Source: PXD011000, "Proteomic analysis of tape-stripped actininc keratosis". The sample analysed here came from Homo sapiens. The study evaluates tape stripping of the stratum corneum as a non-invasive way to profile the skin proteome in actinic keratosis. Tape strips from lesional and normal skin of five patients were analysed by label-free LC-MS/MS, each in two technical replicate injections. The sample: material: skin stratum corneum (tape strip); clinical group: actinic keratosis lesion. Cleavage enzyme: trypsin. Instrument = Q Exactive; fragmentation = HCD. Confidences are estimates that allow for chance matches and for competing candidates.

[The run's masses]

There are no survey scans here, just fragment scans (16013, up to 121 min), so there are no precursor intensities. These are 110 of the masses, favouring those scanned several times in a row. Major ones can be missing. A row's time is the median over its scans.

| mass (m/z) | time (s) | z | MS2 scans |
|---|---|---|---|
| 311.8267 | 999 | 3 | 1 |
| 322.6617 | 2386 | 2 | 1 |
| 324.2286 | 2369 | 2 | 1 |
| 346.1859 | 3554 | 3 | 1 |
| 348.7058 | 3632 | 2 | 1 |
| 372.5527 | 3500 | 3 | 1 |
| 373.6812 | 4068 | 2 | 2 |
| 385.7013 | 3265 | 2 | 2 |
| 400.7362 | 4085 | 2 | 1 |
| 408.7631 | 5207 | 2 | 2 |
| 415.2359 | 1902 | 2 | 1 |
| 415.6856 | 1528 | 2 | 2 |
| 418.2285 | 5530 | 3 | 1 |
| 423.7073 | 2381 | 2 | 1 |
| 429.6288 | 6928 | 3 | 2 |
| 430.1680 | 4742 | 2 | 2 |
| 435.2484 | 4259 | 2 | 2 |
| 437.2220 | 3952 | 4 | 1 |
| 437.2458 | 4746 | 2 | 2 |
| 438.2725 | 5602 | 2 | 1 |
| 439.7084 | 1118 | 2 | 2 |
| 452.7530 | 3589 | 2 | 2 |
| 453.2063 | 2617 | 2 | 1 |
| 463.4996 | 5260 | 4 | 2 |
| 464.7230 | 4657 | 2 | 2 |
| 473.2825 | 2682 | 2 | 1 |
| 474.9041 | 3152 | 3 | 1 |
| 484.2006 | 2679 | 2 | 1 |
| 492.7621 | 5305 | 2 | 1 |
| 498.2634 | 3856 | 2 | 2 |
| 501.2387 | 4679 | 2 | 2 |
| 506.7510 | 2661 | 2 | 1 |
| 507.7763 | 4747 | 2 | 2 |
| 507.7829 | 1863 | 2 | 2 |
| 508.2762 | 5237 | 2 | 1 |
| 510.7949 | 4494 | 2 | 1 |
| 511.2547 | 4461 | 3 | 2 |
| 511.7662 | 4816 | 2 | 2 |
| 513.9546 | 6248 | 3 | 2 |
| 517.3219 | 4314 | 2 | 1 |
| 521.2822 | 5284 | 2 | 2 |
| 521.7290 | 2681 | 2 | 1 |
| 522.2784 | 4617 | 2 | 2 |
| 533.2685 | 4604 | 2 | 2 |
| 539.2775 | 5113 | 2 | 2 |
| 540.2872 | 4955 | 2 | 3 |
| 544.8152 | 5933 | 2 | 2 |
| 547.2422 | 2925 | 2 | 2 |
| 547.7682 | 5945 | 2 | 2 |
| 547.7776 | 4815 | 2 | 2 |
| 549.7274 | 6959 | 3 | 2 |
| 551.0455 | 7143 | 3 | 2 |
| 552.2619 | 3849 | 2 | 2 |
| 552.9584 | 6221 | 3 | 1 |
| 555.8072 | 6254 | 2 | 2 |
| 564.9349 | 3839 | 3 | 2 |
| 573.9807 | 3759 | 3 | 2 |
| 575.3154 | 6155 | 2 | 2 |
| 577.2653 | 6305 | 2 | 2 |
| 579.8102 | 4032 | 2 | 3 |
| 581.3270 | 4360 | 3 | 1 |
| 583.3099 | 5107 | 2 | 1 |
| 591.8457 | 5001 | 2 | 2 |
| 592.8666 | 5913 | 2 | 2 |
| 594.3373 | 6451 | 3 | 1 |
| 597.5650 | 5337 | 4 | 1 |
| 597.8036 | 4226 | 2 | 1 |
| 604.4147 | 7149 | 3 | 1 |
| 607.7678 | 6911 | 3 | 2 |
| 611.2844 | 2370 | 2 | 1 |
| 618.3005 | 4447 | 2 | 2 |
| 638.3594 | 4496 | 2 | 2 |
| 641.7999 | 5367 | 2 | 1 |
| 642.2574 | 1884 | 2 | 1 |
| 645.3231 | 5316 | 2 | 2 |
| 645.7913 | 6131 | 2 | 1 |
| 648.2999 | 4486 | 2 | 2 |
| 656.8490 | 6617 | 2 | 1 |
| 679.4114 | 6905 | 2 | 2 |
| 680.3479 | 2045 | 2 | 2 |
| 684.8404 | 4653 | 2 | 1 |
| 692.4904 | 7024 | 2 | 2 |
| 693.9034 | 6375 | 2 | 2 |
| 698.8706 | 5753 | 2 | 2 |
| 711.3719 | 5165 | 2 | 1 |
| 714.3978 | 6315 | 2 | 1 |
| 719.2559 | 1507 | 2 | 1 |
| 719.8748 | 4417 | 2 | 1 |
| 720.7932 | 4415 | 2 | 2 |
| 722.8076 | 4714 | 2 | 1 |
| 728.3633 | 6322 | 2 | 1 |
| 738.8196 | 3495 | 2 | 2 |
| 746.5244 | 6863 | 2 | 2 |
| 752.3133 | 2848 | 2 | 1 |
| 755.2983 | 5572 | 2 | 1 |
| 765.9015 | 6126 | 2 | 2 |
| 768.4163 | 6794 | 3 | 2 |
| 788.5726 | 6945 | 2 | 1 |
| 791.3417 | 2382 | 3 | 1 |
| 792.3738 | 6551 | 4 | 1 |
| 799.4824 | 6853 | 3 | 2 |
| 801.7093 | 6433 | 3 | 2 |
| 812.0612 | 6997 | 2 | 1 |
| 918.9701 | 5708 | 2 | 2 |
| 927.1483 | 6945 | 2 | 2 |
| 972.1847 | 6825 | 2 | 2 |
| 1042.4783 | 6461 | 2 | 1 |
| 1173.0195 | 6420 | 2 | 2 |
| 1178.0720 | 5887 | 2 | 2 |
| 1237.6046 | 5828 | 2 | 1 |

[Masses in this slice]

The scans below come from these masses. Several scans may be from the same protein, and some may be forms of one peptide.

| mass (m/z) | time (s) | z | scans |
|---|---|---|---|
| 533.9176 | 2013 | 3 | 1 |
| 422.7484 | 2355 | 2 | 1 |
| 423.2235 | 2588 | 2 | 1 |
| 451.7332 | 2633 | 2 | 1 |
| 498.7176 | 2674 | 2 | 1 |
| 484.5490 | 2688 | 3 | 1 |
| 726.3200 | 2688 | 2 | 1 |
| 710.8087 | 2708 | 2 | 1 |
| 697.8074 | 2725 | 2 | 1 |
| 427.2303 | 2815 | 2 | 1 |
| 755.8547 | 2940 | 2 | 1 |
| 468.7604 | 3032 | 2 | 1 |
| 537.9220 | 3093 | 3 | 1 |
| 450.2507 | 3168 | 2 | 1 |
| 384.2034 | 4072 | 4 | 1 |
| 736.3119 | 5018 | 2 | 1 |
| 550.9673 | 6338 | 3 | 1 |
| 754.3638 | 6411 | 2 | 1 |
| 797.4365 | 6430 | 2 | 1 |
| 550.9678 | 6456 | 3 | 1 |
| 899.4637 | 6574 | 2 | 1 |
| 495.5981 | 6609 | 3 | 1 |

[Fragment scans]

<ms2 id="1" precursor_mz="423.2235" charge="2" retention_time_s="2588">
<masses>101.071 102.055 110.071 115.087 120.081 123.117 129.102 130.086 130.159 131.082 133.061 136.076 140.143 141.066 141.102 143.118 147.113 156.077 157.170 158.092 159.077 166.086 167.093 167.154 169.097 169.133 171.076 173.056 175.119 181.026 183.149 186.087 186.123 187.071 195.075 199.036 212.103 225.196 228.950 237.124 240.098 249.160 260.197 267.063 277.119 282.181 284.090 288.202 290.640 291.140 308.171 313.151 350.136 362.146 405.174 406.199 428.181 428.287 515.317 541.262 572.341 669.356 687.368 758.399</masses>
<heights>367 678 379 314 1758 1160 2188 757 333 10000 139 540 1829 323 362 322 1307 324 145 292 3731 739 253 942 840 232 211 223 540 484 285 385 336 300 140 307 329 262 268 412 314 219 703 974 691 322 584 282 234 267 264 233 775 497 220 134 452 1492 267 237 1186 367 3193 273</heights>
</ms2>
Assigned peaks:
m/z 129.102: y1-H2O
m/z 130.086: y1-NH3
m/z 131.082: a2
m/z 141.066: b2-H2O
m/z 141.102: internal-PA-CO
m/z 147.113: y1
m/z 159.077: b2
m/z 169.097: internal-PA
m/z 173.056: internal-DG
m/z 187.071: internal-AD
m/z 249.160: y5-H2O²⁺
m/z 260.197: y2
m/z 282.181: internal-PAL
m/z 313.151: internal-GSPA
m/z 428.287: y4
m/z 515.317: y5
m/z 572.341: y6
m/z 669.356: y7-H2O
m/z 687.368: y7
m/z 758.399: y8
Plausible peptides:
* SADGSPALK - 99%
Source protein: Glutathione synthetase (GSS, P48637)

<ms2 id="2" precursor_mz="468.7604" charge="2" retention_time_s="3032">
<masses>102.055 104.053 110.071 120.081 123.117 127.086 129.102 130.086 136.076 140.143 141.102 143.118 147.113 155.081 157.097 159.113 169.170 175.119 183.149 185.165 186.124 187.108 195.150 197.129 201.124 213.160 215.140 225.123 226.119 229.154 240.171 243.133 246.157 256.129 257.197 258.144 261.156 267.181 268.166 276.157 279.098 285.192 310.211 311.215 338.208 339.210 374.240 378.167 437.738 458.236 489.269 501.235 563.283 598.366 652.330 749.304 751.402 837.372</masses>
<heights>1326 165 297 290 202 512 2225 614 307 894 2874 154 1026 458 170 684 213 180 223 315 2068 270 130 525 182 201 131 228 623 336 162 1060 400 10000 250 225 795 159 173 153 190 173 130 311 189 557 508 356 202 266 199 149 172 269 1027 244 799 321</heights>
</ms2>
Assigned peaks:
m/z 129.102: y1-H2O
m/z 130.086: y1-NH3
m/z 136.076: imm. Y
m/z 147.113: y1
m/z 186.124: b1
m/z 257.197: a2
m/z 261.156: y2
m/z 267.181: b2-H2O
m/z 268.166: b2-NH3
m/z 285.192: b2
m/z 374.240: y3
m/z 378.167: internal-VYD
m/z 489.269: y4
m/z 563.283: b4
m/z 652.330: y5
m/z 751.402: y6
Plausible peptides:
* [Carbamidomethyl]-KVYDLNK - 80%
* K[Carbamidomethyl]VYDLNK - 5%
Source protein: Ester hydrolase C11orf54 (C11orf54, Q9H0W9)

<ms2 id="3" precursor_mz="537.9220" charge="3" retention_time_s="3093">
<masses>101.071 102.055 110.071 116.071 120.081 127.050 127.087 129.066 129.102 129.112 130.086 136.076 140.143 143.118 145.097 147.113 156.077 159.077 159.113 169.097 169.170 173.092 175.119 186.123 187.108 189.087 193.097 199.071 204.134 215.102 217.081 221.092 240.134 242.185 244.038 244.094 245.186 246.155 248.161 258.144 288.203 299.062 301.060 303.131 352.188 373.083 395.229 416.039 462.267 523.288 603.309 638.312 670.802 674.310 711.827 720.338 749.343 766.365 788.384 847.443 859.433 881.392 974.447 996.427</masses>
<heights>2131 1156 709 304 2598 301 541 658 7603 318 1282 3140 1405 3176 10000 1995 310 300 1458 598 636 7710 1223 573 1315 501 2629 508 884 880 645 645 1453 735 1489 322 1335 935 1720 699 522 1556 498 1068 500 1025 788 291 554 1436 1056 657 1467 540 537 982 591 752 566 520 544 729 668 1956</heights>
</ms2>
Assigned peaks:
m/z 101.071: imm. Q
m/z 102.055: imm. E
m/z 116.071: y2-NH3²⁺
m/z 120.081: imm. F
m/z 129.066: internal-GA
m/z 129.102: y1-H2O
m/z 130.086: y1-NH3
m/z 145.097: a2
m/z 147.113: y1
m/z 159.113: internal-VS-CO
m/z 169.097: internal-VS-H2O
m/z 173.092: b2
m/z 187.108: internal-VS
m/z 189.087: internal-SE-CO
m/z 199.071: internal-SE-H2O
m/z 217.081: internal-SE
m/z 240.134: internal-EK-H2O
m/z 244.094: internal-DQ
m/z 248.161: y2
m/z 258.144: internal-EK
m/z 395.229: y3
m/z 523.288: y5
m/z 638.312: y6
m/z 670.802: y12²⁺
m/z 711.827: y13-NH3²⁺
m/z 720.338: y13²⁺
m/z 749.343: y7-NH3
m/z 881.392: y8
m/z 974.447: b9
m/z 996.427: y9
Plausible peptides:
* TAVSEKDDQDGAFTK - 99%
Source protein: Bleomycin hydrolase (BLMH, Q13867)

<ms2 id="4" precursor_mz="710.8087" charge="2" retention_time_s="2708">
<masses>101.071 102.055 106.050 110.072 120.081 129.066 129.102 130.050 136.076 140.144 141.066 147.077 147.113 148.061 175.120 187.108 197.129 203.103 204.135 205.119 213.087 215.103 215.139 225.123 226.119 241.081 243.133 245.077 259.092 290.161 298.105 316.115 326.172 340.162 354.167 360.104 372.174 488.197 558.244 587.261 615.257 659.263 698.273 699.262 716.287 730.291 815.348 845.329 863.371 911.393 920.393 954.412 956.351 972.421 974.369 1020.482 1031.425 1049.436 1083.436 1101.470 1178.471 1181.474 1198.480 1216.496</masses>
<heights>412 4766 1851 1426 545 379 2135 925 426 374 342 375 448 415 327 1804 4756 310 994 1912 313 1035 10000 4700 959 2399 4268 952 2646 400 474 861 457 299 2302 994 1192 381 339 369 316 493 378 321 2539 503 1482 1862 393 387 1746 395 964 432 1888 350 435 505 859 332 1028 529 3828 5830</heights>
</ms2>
Assigned peaks:
m/z 102.055: a1
m/z 106.050: y1
m/z 187.108: y2-H2O
m/z 205.119: y2
m/z 215.103: internal-DV
m/z 215.139: a2
m/z 225.123: b2-H2O
m/z 241.081: internal-EE-H2O
m/z 243.133: b2
m/z 245.077: internal-DE
m/z 259.092: internal-EE
m/z 298.105: internal-EEG-H2O
m/z 316.115: internal-EEG
m/z 354.167: b3-H2O
m/z 360.104: internal-DED
m/z 372.174: b3
m/z 488.197: internal-KDED
m/z 558.244: b5
m/z 615.257: b6
m/z 863.371: y8
m/z 920.393: y9
m/z 954.412: b9-H2O
m/z 972.421: b9
m/z 1031.425: y10-H2O
m/z 1049.436: y10
m/z 1101.470: b10
m/z 1178.471: y11
m/z 1198.480: b11-H2O
m/z 1216.496: b11
Plausible peptides:
* ELEEGGNKDEDVS - 99%
Source protein: WAP four-disulfide core domain protein 12 (WFDC12, Q8WWY7)

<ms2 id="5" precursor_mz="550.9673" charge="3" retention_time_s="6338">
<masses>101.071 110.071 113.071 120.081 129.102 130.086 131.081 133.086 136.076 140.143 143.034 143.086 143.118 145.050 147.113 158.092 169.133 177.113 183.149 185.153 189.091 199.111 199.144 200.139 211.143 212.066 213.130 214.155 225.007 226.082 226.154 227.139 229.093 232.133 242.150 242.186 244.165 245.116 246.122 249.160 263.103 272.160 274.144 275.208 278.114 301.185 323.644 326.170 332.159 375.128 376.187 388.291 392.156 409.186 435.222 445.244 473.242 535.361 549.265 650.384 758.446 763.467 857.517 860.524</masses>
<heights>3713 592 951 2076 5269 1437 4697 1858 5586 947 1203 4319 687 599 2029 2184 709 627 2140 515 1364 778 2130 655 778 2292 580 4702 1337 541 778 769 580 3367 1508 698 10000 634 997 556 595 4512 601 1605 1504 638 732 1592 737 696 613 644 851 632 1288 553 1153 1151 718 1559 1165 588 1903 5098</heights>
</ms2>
Assigned peaks:
m/z 101.071: imm. Q
m/z 120.081: imm. F
m/z 129.102: y1-H2O
m/z 130.086: y1-NH3
m/z 131.081: a1
m/z 136.076: imm. Y
m/z 147.113: y1
m/z 244.165: a2
m/z 272.160: b2
m/z 275.208: y2
m/z 326.170: internal-PID
m/z 376.187: internal-IDF
m/z 388.291: y3
m/z 392.156: internal-YNN
m/z 435.222: b3
m/z 535.361: y4
m/z 549.265: b4
m/z 650.384: y5
m/z 763.467: y6
m/z 860.524: y7
Plausible peptides:
* [Carbamidomethyl]-TLYNNQPIDFLKK - 70%
Source protein: Bleomycin hydrolase (BLMH, Q13867), if the peptide is right

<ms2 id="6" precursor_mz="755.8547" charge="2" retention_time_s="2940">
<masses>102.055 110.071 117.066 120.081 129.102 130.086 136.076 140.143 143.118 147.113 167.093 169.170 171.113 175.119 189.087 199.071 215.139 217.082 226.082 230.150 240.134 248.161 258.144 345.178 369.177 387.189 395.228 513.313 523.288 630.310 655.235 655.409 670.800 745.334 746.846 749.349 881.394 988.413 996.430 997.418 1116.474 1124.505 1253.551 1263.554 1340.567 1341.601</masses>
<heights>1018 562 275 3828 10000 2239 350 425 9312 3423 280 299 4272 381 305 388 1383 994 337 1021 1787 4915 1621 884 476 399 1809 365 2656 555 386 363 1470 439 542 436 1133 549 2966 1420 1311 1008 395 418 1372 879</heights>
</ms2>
Relative to scan 3, this peptide measures about 101.05 Da lighter. The peaks in common include scan 3's y1, y2, y3, y5, y8, y9 and y12²⁺.
Assigned peaks:
m/z 102.055: imm. E
m/z 120.081: imm. F
m/z 129.102: y1-H2O
m/z 130.086: y1-NH3
m/z 143.118: a2
m/z 147.113: y1
m/z 171.113: b2
m/z 189.087: internal-SE-CO
m/z 199.071: internal-SE-H2O
m/z 217.082: internal-SE
m/z 230.150: a3
m/z 240.134: b3-H2O
m/z 248.161: y2
m/z 258.144: b3
m/z 345.178: internal-SEK
m/z 369.177: b4-H2O
m/z 387.189: b4
m/z 395.228: y3
m/z 523.288: y5
m/z 630.310: b6
m/z 670.800: y12²⁺
m/z 745.334: b7
m/z 746.846: precursor-H2O²⁺
m/z 749.349: y7-NH3
m/z 881.394: y8
m/z 988.413: b9
m/z 996.430: y9
m/z 1116.474: b11
m/z 1124.505: y10
m/z 1253.551: y11
m/z 1263.554: b12
Plausible peptides:
* AVSEKDDQDGAFTK - 99%
Source protein: Bleomycin hydrolase (BLMH, Q13867)

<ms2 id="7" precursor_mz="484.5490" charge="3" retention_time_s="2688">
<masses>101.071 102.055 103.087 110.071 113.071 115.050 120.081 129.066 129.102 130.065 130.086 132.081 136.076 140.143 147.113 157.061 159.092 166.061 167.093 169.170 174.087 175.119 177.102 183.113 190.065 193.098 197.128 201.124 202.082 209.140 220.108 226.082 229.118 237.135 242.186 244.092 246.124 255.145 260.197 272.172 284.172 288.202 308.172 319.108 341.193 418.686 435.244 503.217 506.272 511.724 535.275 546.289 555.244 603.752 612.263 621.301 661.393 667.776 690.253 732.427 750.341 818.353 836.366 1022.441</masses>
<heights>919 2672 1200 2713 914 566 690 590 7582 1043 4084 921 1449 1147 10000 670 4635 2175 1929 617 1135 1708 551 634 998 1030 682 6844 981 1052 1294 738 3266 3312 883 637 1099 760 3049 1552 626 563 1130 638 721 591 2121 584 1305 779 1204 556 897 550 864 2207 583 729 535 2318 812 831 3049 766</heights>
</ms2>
Assigned peaks:
m/z 102.055: imm. E
m/z 110.071: imm. H
m/z 129.102: y1-H2O
m/z 130.086: y1-NH3
m/z 147.113: y1
m/z 159.092: imm. W
m/z 174.087: internal-NS-CO
m/z 201.124: a2
m/z 202.082: internal-NS
m/z 226.082: internal-EN-H2O
m/z 229.118: b2
m/z 244.092: internal-EN
m/z 284.172: y2
m/z 341.193: y3
m/z 418.686: y7²⁺
m/z 503.217: y8-NH3²⁺
m/z 511.724: y8²⁺
m/z 535.275: y4
m/z 555.244: y9²⁺
m/z 603.752: y10-NH3²⁺
m/z 612.263: y10²⁺
m/z 667.776: y11-H2O²⁺
m/z 818.353: y7-H2O
m/z 836.366: y7
m/z 1022.441: y8
Plausible peptides:
* VENSWGEDH[Carbamidomethyl]GHK - 85%
Source protein: Bleomycin hydrolase (BLMH, Q13867)

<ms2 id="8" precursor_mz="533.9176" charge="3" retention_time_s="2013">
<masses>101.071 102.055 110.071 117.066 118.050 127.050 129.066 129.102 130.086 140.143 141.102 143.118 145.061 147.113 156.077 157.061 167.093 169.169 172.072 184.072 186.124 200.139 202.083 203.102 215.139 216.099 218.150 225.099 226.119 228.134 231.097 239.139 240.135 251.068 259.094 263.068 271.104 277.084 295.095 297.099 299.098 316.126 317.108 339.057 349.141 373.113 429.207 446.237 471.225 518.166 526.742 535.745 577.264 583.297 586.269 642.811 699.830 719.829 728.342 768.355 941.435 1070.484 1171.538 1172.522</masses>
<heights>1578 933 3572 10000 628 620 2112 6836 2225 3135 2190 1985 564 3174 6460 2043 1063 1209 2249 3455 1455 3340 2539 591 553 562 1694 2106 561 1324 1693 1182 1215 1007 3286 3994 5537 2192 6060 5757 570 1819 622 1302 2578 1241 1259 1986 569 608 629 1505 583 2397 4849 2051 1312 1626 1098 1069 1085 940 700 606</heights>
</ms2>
Assigned peaks:
m/z 102.055: imm. E
m/z 110.071: imm. H
m/z 117.066: a1
m/z 129.102: y1-H2O
m/z 130.086: y1-NH3
m/z 145.061: b1
m/z 147.113: y1
m/z 184.072: b2-H2O
m/z 200.139: y2-H2O
m/z 202.083: b2
m/z 218.150: y2
m/z 299.098: b3-NH3
m/z 316.126: b3
m/z 429.207: b4
m/z 446.237: y4
m/z 471.225: y8²⁺
m/z 526.742: y9-H2O²⁺
m/z 535.745: y9²⁺
m/z 577.264: y10-H2O²⁺
m/z 583.297: y5
m/z 586.269: y10²⁺
m/z 642.811: y11²⁺
m/z 699.830: y12²⁺
m/z 719.829: y13-NH3²⁺
m/z 728.342: y13²⁺
m/z 941.435: y8
m/z 1070.484: y9
m/z 1171.538: y10
Plausible peptides:
* [Carbamidomethyl]-SGNLTEDDKHNNAK - 85%
Source protein: Plastin-3 (PLS3, P13797)

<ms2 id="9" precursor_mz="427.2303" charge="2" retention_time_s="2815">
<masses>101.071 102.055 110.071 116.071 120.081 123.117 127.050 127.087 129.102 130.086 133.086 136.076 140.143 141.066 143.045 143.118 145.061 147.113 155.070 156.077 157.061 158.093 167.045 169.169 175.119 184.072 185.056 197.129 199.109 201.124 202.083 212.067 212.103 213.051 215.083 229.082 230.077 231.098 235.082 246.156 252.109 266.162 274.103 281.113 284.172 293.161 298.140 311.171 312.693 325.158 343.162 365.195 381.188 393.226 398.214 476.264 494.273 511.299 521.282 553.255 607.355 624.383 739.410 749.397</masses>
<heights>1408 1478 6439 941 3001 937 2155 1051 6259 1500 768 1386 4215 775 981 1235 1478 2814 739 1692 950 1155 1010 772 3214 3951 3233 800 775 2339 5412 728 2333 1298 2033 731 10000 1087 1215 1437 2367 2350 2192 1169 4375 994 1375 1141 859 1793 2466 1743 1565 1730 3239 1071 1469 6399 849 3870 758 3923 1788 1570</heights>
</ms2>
Assigned peaks:
m/z 110.071: imm. H
m/z 129.102: y1-H2O
m/z 130.086: y1-NH3
m/z 147.113: y1
m/z 202.083: a2
m/z 212.067: b2-H2O
m/z 213.051: b2-NH3
m/z 230.077: b2
m/z 252.109: internal-NH
m/z 266.162: y2-H2O
m/z 284.172: y2
m/z 312.693: y5²⁺
m/z 343.162: b3
m/z 365.195: internal-LNH
m/z 381.188: y3-NH3
m/z 398.214: y3
m/z 494.273: y4-NH3
m/z 511.299: y4
m/z 607.355: y5-NH3
m/z 624.383: y5
m/z 739.410: y6
Plausible peptides:
* NDILNHK - 99%
Source protein: Bleomycin hydrolase (BLMH, Q13867)

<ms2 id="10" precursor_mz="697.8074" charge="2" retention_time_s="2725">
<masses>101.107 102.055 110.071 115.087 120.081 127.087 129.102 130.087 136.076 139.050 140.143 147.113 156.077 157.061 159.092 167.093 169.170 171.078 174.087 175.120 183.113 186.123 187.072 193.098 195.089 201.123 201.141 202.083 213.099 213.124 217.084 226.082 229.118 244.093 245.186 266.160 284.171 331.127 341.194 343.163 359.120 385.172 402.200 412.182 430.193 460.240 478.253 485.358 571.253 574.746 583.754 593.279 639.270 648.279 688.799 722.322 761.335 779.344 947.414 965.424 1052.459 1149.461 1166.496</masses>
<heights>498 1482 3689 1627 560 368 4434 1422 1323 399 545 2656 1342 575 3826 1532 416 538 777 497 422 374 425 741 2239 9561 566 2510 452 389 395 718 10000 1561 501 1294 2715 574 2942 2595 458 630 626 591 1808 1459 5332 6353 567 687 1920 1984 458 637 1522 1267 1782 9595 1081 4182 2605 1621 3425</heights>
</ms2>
Against scan 7, the neutral mass is about 57.02 Da lighter. Recurring here: that scan's b2, y1, y2 and y3. Moved by the same mass, divided by the ion's charge: scan 7's y4 to 478.253, y7 to 779.344, y8 to 965.424, y10²⁺ to 583.754.
Assigned peaks:
m/z 101.107: imm. K
m/z 102.055: imm. E
m/z 110.071: imm. H
m/z 129.102: y1-H2O
m/z 130.087: y1-NH3
m/z 147.113: y1
m/z 159.092: imm. W
m/z 167.093: internal-HG-CO
m/z 174.087: internal-NS-CO
m/z 187.072: internal-GE
m/z 195.089: internal-HG
m/z 201.123: a2
m/z 202.083: internal-NS
m/z 226.082: internal-EN-H2O
m/z 229.118: b2
m/z 244.093: internal-EN
m/z 266.160: y2-H2O
m/z 284.171: y2
m/z 331.127: internal-ENS
m/z 341.194: y3
m/z 343.163: b3
m/z 402.200: a4
m/z 412.182: b4-H2O
m/z 430.193: b4
m/z 460.240: y4-H2O
m/z 478.253: y4
m/z 574.746: y10-H2O²⁺
m/z 583.754: y10²⁺
m/z 593.279: y5
m/z 639.270: y11-H2O²⁺
m/z 648.279: y11²⁺
m/z 688.799: precursor-H2O²⁺
m/z 722.322: y6
m/z 761.335: y7-H2O
m/z 779.344: y7
m/z 947.414: y8-H2O
m/z 965.424: y8
m/z 1052.459: y9
m/z 1166.496: y10
Plausible peptides:
* VENSWGEDHGHK - 99%
Source protein: Bleomycin hydrolase (BLMH, Q13867)

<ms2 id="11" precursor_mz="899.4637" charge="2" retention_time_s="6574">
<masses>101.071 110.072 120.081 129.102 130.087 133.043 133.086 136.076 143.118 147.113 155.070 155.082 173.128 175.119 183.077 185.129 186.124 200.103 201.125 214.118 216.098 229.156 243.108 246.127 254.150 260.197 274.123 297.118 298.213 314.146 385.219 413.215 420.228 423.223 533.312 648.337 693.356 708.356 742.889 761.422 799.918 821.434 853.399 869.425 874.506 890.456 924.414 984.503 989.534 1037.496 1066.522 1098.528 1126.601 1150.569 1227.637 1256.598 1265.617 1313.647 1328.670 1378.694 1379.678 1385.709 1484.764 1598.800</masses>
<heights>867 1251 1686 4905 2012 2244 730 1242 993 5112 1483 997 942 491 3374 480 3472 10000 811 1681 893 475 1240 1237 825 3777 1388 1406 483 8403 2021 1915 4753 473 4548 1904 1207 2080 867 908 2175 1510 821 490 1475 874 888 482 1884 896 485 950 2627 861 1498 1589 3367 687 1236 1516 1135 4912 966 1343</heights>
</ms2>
Assigned peaks:
m/z 101.071: imm. Q
m/z 110.072: imm. H
m/z 129.102: y1-H2O
m/z 130.087: y1-NH3
m/z 133.043: imm. C(cam)
m/z 147.113: y1
m/z 183.077: b2-NH3
m/z 186.124: internal-NV-CO
m/z 200.103: b2
m/z 214.118: internal-NV
m/z 243.108: internal-QN
m/z 246.127: internal-IC[Carbamidomethyl]-CO
m/z 260.197: y2
m/z 274.123: internal-IC[Carbamidomethyl]
m/z 297.118: b3-NH3
m/z 314.146: b3
m/z 385.219: a4
m/z 413.215: b4
m/z 420.228: y3
m/z 533.312: y4
m/z 648.337: y5
m/z 693.356: y12²⁺
m/z 742.889: y13²⁺
m/z 761.422: y6
m/z 799.918: y14²⁺
m/z 874.506: y7
m/z 890.456: precursor-H2O²⁺
m/z 924.414: b9
m/z 989.534: y8
m/z 1037.496: b10
m/z 1126.601: y9
m/z 1227.637: y10
m/z 1265.617: b12
m/z 1378.694: b13
m/z 1385.709: y12
m/z 1484.764: y13
Plausible peptides:
* AQNVGTTHDLLDIC[Carbamidomethyl]LK - 99%
Source protein: Bleomycin hydrolase (BLMH, Q13867)

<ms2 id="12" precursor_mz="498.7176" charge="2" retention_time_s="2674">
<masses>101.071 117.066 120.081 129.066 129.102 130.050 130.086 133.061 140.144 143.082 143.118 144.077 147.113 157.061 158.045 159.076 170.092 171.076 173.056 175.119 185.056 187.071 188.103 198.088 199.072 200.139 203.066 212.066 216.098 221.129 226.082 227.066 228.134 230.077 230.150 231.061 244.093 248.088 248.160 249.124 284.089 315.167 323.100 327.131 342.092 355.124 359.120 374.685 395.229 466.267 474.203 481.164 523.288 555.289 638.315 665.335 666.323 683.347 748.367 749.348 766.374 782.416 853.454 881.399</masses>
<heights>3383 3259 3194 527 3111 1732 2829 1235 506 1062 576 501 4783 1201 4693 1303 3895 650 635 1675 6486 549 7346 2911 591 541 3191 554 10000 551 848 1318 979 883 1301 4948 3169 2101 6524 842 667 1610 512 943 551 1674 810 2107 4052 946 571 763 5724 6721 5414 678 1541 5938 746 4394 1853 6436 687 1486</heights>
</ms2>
Compared with scan 6, this peptide measures about 514.27 Da lighter. The peaks in common include scan 6's y1, y2, y3, y5 and y8. Moved by the same mass: scan 6's b7 to 231.061 (b2 here).
Assigned peaks:
m/z 101.071: imm. Q
m/z 120.081: imm. F
m/z 129.102: y1-H2O
m/z 130.086: y1-NH3
m/z 147.113: y1
m/z 203.066: a2
m/z 230.150: y2-H2O
m/z 231.061: b2
m/z 244.093: internal-DGA
m/z 248.160: y2
m/z 342.092: b3-NH3
m/z 359.120: b3
m/z 374.685: y7-H2O²⁺
m/z 395.229: y3
m/z 466.267: y4
m/z 523.288: y5
m/z 638.315: y6
m/z 748.367: y7-H2O
m/z 749.348: y7-NH3
m/z 766.374: y7
m/z 881.399: y8
Plausible peptides:
* DDQDGAFTK - 99%
Source protein: Bleomycin hydrolase (BLMH, Q13867)

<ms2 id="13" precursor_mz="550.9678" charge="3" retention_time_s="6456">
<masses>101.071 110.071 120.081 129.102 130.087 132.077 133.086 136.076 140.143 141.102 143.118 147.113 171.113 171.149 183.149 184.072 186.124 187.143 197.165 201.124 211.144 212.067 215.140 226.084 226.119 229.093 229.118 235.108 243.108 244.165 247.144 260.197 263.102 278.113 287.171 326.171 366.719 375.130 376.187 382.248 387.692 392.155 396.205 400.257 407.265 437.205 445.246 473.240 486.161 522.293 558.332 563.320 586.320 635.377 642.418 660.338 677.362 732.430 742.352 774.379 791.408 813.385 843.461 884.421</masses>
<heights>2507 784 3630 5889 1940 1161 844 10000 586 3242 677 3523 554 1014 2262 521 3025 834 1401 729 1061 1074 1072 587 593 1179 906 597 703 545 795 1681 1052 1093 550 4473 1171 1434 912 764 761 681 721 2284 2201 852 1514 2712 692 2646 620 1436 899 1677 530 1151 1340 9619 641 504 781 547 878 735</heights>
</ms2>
Assigned peaks:
m/z 101.071: imm. Q
m/z 120.081: imm. F
m/z 129.102: y1-H2O
m/z 130.087: y1-NH3
m/z 136.076: imm. Y
m/z 147.113: y1
m/z 183.149: internal-PI-CO
m/z 186.124: b1
m/z 187.143: internal-TL-CO
m/z 201.124: internal-ID-CO
m/z 211.144: internal-PI
m/z 215.140: internal-TL
m/z 226.119: internal-QP
m/z 229.093: internal-NN
m/z 229.118: internal-ID
m/z 235.108: internal-DF-CO
m/z 243.108: internal-NQ
m/z 260.197: y2
m/z 263.102: internal-DF
m/z 278.113: internal-YN
m/z 287.171: b2
m/z 326.171: internal-PID
m/z 366.719: y6²⁺
m/z 376.187: internal-IDF
m/z 382.248: b3-H2O
m/z 387.692: b6-NH3²⁺
m/z 392.155: internal-YNN
m/z 396.205: b6²⁺
m/z 400.257: b3
m/z 407.265: y3
m/z 473.240: internal-PIDF
m/z 522.293: y4
m/z 563.320: b4
m/z 586.320: internal-PIDFL
m/z 635.377: y5
m/z 660.338: b5-NH3
m/z 677.362: b5
m/z 732.430: y6
m/z 774.379: b6-NH3
m/z 791.408: b6
m/z 843.461: y7-NH3
Plausible peptides:
* [Carbamidomethyl]-KTLYNNQPIDFLK - 85%
Source protein: Bleomycin hydrolase (BLMH, Q13867)

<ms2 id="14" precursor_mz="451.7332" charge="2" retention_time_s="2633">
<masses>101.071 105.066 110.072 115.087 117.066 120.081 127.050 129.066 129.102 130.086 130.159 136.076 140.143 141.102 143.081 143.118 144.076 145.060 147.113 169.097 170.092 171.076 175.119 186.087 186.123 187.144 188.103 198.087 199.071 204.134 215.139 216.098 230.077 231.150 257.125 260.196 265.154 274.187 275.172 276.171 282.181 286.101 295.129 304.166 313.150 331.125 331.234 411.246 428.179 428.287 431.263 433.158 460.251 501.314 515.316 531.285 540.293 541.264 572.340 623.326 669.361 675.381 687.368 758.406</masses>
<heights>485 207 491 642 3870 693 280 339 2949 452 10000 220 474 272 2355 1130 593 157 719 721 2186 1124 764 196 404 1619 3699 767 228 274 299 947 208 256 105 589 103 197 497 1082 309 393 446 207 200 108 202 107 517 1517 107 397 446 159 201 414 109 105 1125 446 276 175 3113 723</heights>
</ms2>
Against scan 1, this peptide measures about 57.02 Da heavier. Recurring here: that scan's y1, y2, y4, y5, y6, y7 and y8. Moved by the same mass: scan 1's b2 to 216.098.
Assigned peaks:
m/z 117.066: a1
m/z 129.102: y1-H2O
m/z 130.086: y1-NH3
m/z 145.060: b1
m/z 147.113: y1
m/z 188.103: a2
m/z 198.087: b2-H2O
m/z 216.098: b2
m/z 260.196: y2
m/z 282.181: internal-PAL
m/z 313.150: internal-GSPA
m/z 331.125: b3
m/z 331.234: y3
m/z 428.287: y4
m/z 515.316: y5
m/z 572.340: y6
m/z 669.361: y7-H2O
m/z 687.368: y7
m/z 758.406: y8
Plausible peptides:
* [Carbamidomethyl]-SADGSPALK - 85%
Source protein: Glutathione synthetase (GSS, P48637)

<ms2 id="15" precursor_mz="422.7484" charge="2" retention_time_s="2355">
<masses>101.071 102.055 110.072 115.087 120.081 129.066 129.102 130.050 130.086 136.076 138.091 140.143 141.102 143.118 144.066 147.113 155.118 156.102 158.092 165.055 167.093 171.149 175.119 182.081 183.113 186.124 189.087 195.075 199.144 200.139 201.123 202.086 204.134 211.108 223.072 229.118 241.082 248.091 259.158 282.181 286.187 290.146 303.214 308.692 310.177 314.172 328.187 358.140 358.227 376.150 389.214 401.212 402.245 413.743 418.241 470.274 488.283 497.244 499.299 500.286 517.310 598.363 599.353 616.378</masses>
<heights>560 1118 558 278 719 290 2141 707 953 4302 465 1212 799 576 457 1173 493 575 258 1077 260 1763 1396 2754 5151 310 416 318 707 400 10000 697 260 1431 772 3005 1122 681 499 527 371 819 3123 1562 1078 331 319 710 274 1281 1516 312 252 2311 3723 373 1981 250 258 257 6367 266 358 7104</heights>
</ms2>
Assigned peaks:
m/z 102.055: a1
m/z 129.102: y1-H2O
m/z 130.086: y1-NH3
m/z 147.113: y1
m/z 171.149: internal-VV-CO
m/z 199.144: internal-VV
m/z 201.123: a2
m/z 211.108: b2-H2O
m/z 229.118: b2
m/z 259.158: y4²⁺
m/z 286.187: y2-NH3
m/z 303.214: y2
m/z 308.692: y5²⁺
m/z 310.177: b3-H2O
m/z 314.172: internal-VVD
m/z 328.187: b3
m/z 358.227: y6²⁺
m/z 401.212: y3-NH3
m/z 413.743: precursor-H2O²⁺
m/z 418.241: y3
m/z 470.274: internal-VVDR
m/z 499.299: y4-H2O
m/z 500.286: y4-NH3
m/z 517.310: y4
m/z 598.363: y5-H2O
m/z 599.353: y5-NH3
m/z 616.378: y5
Plausible peptides:
* EVVVDRK - 99%
Source protein: Bleomycin hydrolase (BLMH, Q13867)

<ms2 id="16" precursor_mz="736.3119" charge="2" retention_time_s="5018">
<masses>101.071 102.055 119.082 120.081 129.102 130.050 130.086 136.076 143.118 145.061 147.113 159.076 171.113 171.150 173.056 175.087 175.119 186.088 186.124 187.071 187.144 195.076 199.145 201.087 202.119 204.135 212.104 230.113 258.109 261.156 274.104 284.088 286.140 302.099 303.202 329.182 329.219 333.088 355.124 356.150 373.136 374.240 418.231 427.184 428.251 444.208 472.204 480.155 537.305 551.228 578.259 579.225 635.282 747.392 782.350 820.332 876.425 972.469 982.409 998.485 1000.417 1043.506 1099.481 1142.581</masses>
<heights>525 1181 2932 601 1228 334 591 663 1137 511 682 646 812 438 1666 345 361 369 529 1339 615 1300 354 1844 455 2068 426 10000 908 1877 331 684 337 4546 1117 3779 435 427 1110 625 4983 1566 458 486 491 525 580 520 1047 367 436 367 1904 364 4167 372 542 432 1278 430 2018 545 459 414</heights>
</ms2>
Assigned peaks:
m/z 102.055: imm. E
m/z 120.081: imm. F
m/z 129.102: y1-H2O
m/z 130.086: y1-NH3
m/z 143.118: internal-AV-CO
m/z 145.061: a2
m/z 147.113: y1
m/z 159.076: internal-GE-CO
m/z 171.113: internal-AV
m/z 173.056: b2
m/z 186.124: y2-H2O
m/z 187.071: internal-GE
m/z 201.087: internal-EA
m/z 204.135: y2
m/z 258.109: internal-GEA
m/z 274.104: a3
m/z 284.088: b3-H2O
m/z 302.099: b3
m/z 303.202: y3
m/z 333.088: internal-GC[Carbamidomethyl]D
m/z 355.124: b4-H2O
m/z 373.136: b4
m/z 418.231: y4
m/z 444.208: a5
m/z 472.204: b5
m/z 480.155: internal-FGC[Carbamidomethyl]D
m/z 578.259: y5
m/z 635.282: y6
m/z 782.350: y7
m/z 982.409: y8-H2O
m/z 1000.417: y8
m/z 1099.481: y9
Plausible peptides:
* DGEAVW[Dioxidation]FGC[Carbamidomethyl]DVGK - 90%
Source protein: Bleomycin hydrolase (BLMH, Q13867)

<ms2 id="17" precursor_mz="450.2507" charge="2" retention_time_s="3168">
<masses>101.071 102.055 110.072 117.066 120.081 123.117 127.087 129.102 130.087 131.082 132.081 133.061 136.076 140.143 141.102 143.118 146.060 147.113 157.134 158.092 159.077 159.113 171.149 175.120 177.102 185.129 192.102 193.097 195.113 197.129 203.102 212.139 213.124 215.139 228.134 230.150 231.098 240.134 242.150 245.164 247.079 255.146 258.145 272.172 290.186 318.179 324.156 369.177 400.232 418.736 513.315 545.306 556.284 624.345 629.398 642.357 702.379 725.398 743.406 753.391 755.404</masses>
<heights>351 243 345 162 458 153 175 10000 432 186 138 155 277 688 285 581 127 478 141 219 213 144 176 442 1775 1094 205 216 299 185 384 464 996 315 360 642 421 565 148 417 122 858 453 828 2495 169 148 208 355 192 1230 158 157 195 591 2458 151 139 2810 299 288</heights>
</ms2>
Assigned peaks:
m/z 101.071: imm. Q
m/z 102.055: imm. E
m/z 129.102: a1
m/z 158.092: y1-NH3
m/z 175.120: y1
m/z 203.102: internal-TE-CO
m/z 230.150: a2
m/z 231.098: internal-TE
m/z 240.134: b2-H2O
m/z 242.150: internal-LQ
m/z 255.146: y2-NH3
m/z 258.145: b2
m/z 272.172: y2
m/z 369.177: b3-H2O
m/z 400.232: y3
m/z 513.315: y4
m/z 624.345: y5-H2O
m/z 642.357: y5
m/z 725.398: y6-H2O
m/z 743.406: y6
Plausible peptides:
* [Carbamidomethyl]-VTELQPR - 85%
Source protein: Prostasin (PRSS8, Q16651)

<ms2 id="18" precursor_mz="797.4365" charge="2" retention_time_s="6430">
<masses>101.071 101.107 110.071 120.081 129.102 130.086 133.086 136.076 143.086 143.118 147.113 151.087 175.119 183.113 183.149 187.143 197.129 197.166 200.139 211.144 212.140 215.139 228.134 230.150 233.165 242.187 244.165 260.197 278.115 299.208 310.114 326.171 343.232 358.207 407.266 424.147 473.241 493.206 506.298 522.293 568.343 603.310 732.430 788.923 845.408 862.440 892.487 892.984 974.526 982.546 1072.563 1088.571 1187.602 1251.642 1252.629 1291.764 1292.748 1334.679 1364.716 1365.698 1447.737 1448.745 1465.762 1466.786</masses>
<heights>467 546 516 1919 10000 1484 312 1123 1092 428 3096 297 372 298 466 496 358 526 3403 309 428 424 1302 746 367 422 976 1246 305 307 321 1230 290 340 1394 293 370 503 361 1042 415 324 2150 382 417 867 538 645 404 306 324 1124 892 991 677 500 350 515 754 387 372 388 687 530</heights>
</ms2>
Compared with scan 13, this peptide measures about 57.02 Da lighter. Recurring here: scan 13's y1, y2, y3, y4 and y6. Shifted by that mass: scan 13's b2 to 230.150, b3 to 343.232, b4 to 506.298.
Assigned peaks:
m/z 101.071: imm. Q
m/z 101.107: a1
m/z 120.081: imm. F
m/z 129.102: y1-H2O
m/z 130.086: y1-NH3
m/z 136.076: imm. Y
m/z 147.113: y1
m/z 183.149: internal-PI-CO
m/z 187.143: internal-TL-CO
m/z 197.129: internal-TL-H2O
m/z 211.144: internal-PI
m/z 212.140: b2-H2O
m/z 215.139: internal-TL
m/z 230.150: b2
m/z 242.187: y2-H2O
m/z 260.197: y2
m/z 278.115: internal-YN
m/z 326.171: internal-PID
m/z 343.232: b3
m/z 358.207: y6-NH3²⁺
m/z 407.266: y3
m/z 473.241: internal-PIDF
m/z 506.298: b4
m/z 522.293: y4
m/z 603.310: b5-NH3
m/z 732.430: y6
m/z 788.923: precursor-NH3²⁺
m/z 845.408: b7-NH3
m/z 862.440: b7
m/z 974.526: y8
m/z 1072.563: b9
m/z 1088.571: y9
m/z 1187.602: b10
m/z 1251.642: y10
m/z 1334.679: b11
m/z 1364.716: y11
m/z 1447.737: b12
m/z 1448.745: y12-NH3
m/z 1465.762: y12
Plausible peptides:
* KTLYNNQPIDFLK - 99%
Source protein: Bleomycin hydrolase (BLMH, Q13867)

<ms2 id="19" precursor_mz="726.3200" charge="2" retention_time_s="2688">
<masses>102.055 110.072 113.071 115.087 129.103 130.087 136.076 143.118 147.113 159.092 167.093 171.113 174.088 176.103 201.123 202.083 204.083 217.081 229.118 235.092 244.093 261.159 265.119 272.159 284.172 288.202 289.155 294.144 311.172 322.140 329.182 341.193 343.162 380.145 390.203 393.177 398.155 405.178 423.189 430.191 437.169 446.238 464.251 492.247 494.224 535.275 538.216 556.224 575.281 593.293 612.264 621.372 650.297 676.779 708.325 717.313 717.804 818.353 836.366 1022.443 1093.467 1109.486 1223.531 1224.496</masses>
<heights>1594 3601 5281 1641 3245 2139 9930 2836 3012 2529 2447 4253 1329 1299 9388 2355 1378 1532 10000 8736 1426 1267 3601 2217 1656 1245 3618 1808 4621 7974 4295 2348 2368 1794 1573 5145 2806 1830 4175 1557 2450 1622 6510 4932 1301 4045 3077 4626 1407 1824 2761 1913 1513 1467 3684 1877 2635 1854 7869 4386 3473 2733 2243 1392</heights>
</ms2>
Same neutral mass as scan 7, in a different charge state and at about the same time. Shared peaks include that scan's b2, y1, y2, y3, y4, y7, y8 and y10²⁺.
Assigned peaks:
m/z 102.055: imm. E
m/z 110.072: imm. H
m/z 129.103: y1-H2O
m/z 130.087: y1-NH3
m/z 147.113: y1
m/z 159.092: imm. W
m/z 201.123: a2
m/z 229.118: b2
m/z 284.172: y2
m/z 341.193: y3
m/z 343.162: b3
m/z 430.191: b4
m/z 535.275: y4
m/z 556.224: b9²⁺
m/z 612.264: y10²⁺
m/z 650.297: y5
m/z 676.779: y11²⁺
m/z 717.313: precursor-H2O²⁺
m/z 717.804: precursor-NH3²⁺
m/z 818.353: y7-H2O
m/z 836.366: y7
m/z 1022.443: y8
m/z 1109.486: y9
m/z 1223.531: y10
Plausible peptides:
* VENSWGEDH[Carbamidomethyl]GHK - 70%
Source protein: Bleomycin hydrolase (BLMH, Q13867), if the peptide is right

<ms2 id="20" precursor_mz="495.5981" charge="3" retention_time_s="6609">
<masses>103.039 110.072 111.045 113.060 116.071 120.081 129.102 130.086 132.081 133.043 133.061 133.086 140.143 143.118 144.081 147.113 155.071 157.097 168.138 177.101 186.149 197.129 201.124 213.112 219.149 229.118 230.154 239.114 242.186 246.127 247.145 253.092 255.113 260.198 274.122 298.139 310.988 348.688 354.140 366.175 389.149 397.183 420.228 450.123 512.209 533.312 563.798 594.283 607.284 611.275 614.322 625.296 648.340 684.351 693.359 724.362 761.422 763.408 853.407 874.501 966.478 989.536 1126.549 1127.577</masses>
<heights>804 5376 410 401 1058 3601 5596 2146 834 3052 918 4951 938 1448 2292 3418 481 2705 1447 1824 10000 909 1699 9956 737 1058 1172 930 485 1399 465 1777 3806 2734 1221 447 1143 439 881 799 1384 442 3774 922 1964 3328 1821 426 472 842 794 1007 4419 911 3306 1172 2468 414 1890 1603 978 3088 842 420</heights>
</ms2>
Relative to scan 11, the neutral mass is about 313.14 Da lighter. Shared peaks include scan 11's y2, y3, y4, y5, y6, y7, y8 and y12²⁺. Shifted by that mass: that scan's b9 to 611.275 (b6 here), b10 to 724.362 (b7 here).
Assigned peaks:
m/z 110.072: imm. H
m/z 129.102: a2
m/z 130.086: y1-NH3
m/z 133.043: imm. C(cam)
m/z 147.113: y1
m/z 157.097: b2
m/z 201.124: internal-DL-CO
m/z 229.118: internal-DL
m/z 239.114: internal-TH
m/z 242.186: y2-H2O
m/z 246.127: internal-IC[Carbamidomethyl]-CO
m/z 253.092: internal-HD
m/z 260.198: y2
m/z 274.122: internal-IC[Carbamidomethyl]
m/z 354.140: internal-THD
m/z 366.175: internal-HDL
m/z 389.149: internal-DIC[Carbamidomethyl]
m/z 397.183: internal-GTTH
m/z 420.228: y3
m/z 533.312: y4
m/z 563.798: y9²⁺
m/z 611.275: b6
m/z 614.322: y10²⁺
m/z 648.340: y5
m/z 684.351: y12-H2O²⁺
m/z 693.359: y12²⁺
m/z 724.362: b7
m/z 761.422: y6
m/z 874.501: y7
m/z 989.536: y8
Plausible peptides:
* VGTTHDLLDIC[Carbamidomethyl]LK - 99%
Source protein: Bleomycin hydrolase (BLMH, Q13867)

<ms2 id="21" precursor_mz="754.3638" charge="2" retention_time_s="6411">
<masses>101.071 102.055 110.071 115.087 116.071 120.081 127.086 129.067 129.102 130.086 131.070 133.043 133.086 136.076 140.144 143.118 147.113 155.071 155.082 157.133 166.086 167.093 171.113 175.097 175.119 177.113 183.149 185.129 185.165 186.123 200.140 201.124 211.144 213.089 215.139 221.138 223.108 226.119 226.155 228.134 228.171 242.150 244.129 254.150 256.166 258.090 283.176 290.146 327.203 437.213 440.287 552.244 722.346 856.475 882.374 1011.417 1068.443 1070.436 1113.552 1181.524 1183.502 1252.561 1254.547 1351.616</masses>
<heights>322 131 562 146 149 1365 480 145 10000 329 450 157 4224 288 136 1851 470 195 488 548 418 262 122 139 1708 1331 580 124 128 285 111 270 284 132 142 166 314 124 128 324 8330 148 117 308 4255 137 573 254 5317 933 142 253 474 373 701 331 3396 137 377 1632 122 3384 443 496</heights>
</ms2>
Assigned peaks:
m/z 102.055: imm. E
m/z 120.081: imm. F
m/z 129.102: a1
m/z 133.043: imm. C(cam)
m/z 143.118: internal-VA-CO
m/z 157.133: internal-AI-CO
m/z 171.113: internal-VA
m/z 175.119: y1
m/z 185.129: internal-AI
m/z 228.171: a2
m/z 242.150: internal-AIG
m/z 256.166: b2
m/z 290.146: y2
m/z 327.203: b3
m/z 437.213: y3
m/z 440.287: b4
m/z 552.244: y4
m/z 722.346: y6
m/z 882.374: y7
m/z 1011.417: y8
m/z 1068.443: y9
m/z 1181.524: y10
m/z 1252.561: y11
Plausible peptides:
* [Carbamidomethyl]-VVAIGEC[Carbamidomethyl]GLDFDR - 70%
Source protein: Deoxyribonuclease TATDN1 (TATDN1, Q6P1N9), if the peptide is right

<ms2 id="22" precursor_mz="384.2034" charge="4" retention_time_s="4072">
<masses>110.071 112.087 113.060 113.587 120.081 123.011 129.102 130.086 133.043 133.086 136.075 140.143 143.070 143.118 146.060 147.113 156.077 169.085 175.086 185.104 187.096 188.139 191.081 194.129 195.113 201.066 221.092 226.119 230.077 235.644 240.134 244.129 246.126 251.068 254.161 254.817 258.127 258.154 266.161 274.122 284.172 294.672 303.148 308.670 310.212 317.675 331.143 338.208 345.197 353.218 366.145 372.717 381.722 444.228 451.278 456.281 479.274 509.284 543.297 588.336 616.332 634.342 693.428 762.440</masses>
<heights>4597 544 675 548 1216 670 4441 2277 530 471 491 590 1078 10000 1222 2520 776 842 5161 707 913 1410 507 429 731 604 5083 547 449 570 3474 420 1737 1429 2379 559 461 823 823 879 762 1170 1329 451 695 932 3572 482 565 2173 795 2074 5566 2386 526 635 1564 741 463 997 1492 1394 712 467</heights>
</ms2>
Assigned peaks:
m/z 110.071: imm. H
m/z 112.087: imm. R-NH3
m/z 129.102: y1-H2O
m/z 130.086: y1-NH3
m/z 133.043: imm. C(cam)
m/z 143.118: a1
m/z 147.113: y1
m/z 254.817: y6³⁺
m/z 266.161: y2-H2O
m/z 284.172: y2
m/z 303.148: a2
m/z 331.143: b2
m/z 381.722: y6²⁺
m/z 444.228: b3
m/z 479.274: internal-PRPQ
m/z 509.284: y4
m/z 543.297: b4
m/z 616.332: internal-PRPQH
m/z 762.440: y6
Plausible peptides:
* [Carbamidomethyl]-IC[Carbamidomethyl]LVNDPRPQHK - 75%
Source protein: Bleomycin hydrolase (BLMH, Q13867), if the peptide is right

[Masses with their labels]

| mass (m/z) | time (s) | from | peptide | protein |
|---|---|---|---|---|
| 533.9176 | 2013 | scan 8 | [Carbamidomethyl]-SGNLTEDDKHNNAK | PLS3 |
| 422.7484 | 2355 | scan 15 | EVVVDRK | BLMH |
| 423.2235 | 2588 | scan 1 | SADGSPALK | GSS |
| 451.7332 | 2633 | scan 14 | [Carbamidomethyl]-SADGSPALK | GSS |
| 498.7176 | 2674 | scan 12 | DDQDGAFTK | BLMH |
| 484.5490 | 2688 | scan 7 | VENSWGEDH[Carbamidomethyl]GHK | BLMH |
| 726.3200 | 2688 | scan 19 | VENSWGEDH[Carbamidomethyl]GHK (uncertain) | BLMH, if the peptide is right |
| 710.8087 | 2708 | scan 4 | ELEEGGNKDEDVS | WFDC12 |
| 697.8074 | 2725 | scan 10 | VENSWGEDHGHK | BLMH |
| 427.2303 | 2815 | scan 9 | NDILNHK | BLMH |
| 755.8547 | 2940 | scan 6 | AVSEKDDQDGAFTK | BLMH |
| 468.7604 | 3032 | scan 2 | [Carbamidomethyl]-KVYDLNK (site uncertain) | C11orf54 |
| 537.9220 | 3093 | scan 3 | TAVSEKDDQDGAFTK | BLMH |
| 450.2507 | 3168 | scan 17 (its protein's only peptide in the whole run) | [Carbamidomethyl]-VTELQPR | PRSS8 (rests on one peptide) |
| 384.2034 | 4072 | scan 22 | [Carbamidomethyl]-IC[Carbamidomethyl]LVNDPRPQHK (uncertain) | BLMH, if the peptide is right |
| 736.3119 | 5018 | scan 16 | DGEAVW[Dioxidation]FGC[Carbamidomethyl]DVGK | BLMH |
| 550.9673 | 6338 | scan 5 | [Carbamidomethyl]-TLYNNQPIDFLKK (uncertain) | BLMH, if the peptide is right |
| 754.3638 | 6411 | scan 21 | [Carbamidomethyl]-VVAIGEC[Carbamidomethyl]GLDFDR (uncertain) | TATDN1, if the peptide is right |
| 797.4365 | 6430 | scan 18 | KTLYNNQPIDFLK | BLMH |
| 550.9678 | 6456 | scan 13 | [Carbamidomethyl]-KTLYNNQPIDFLK | BLMH |
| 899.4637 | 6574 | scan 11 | AQNVGTTHDLLDIC[Carbamidomethyl]LK | BLMH |
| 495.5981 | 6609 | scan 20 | VGTTHDLLDIC[Carbamidomethyl]LK | BLMH |

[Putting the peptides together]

- Scans 3, 6, 7, 9, 10, 11, 12, 13, 15, 16, 18 and 20: 10 peptides of Bleomycin hydrolase (BLMH, Q13867). These scans cover residues 27-42, 178-184, 297-309, 318-330, 377-391, 394-405 and 421-427 of its 455 residues. Scans 5, 19 and 22 may belong here too.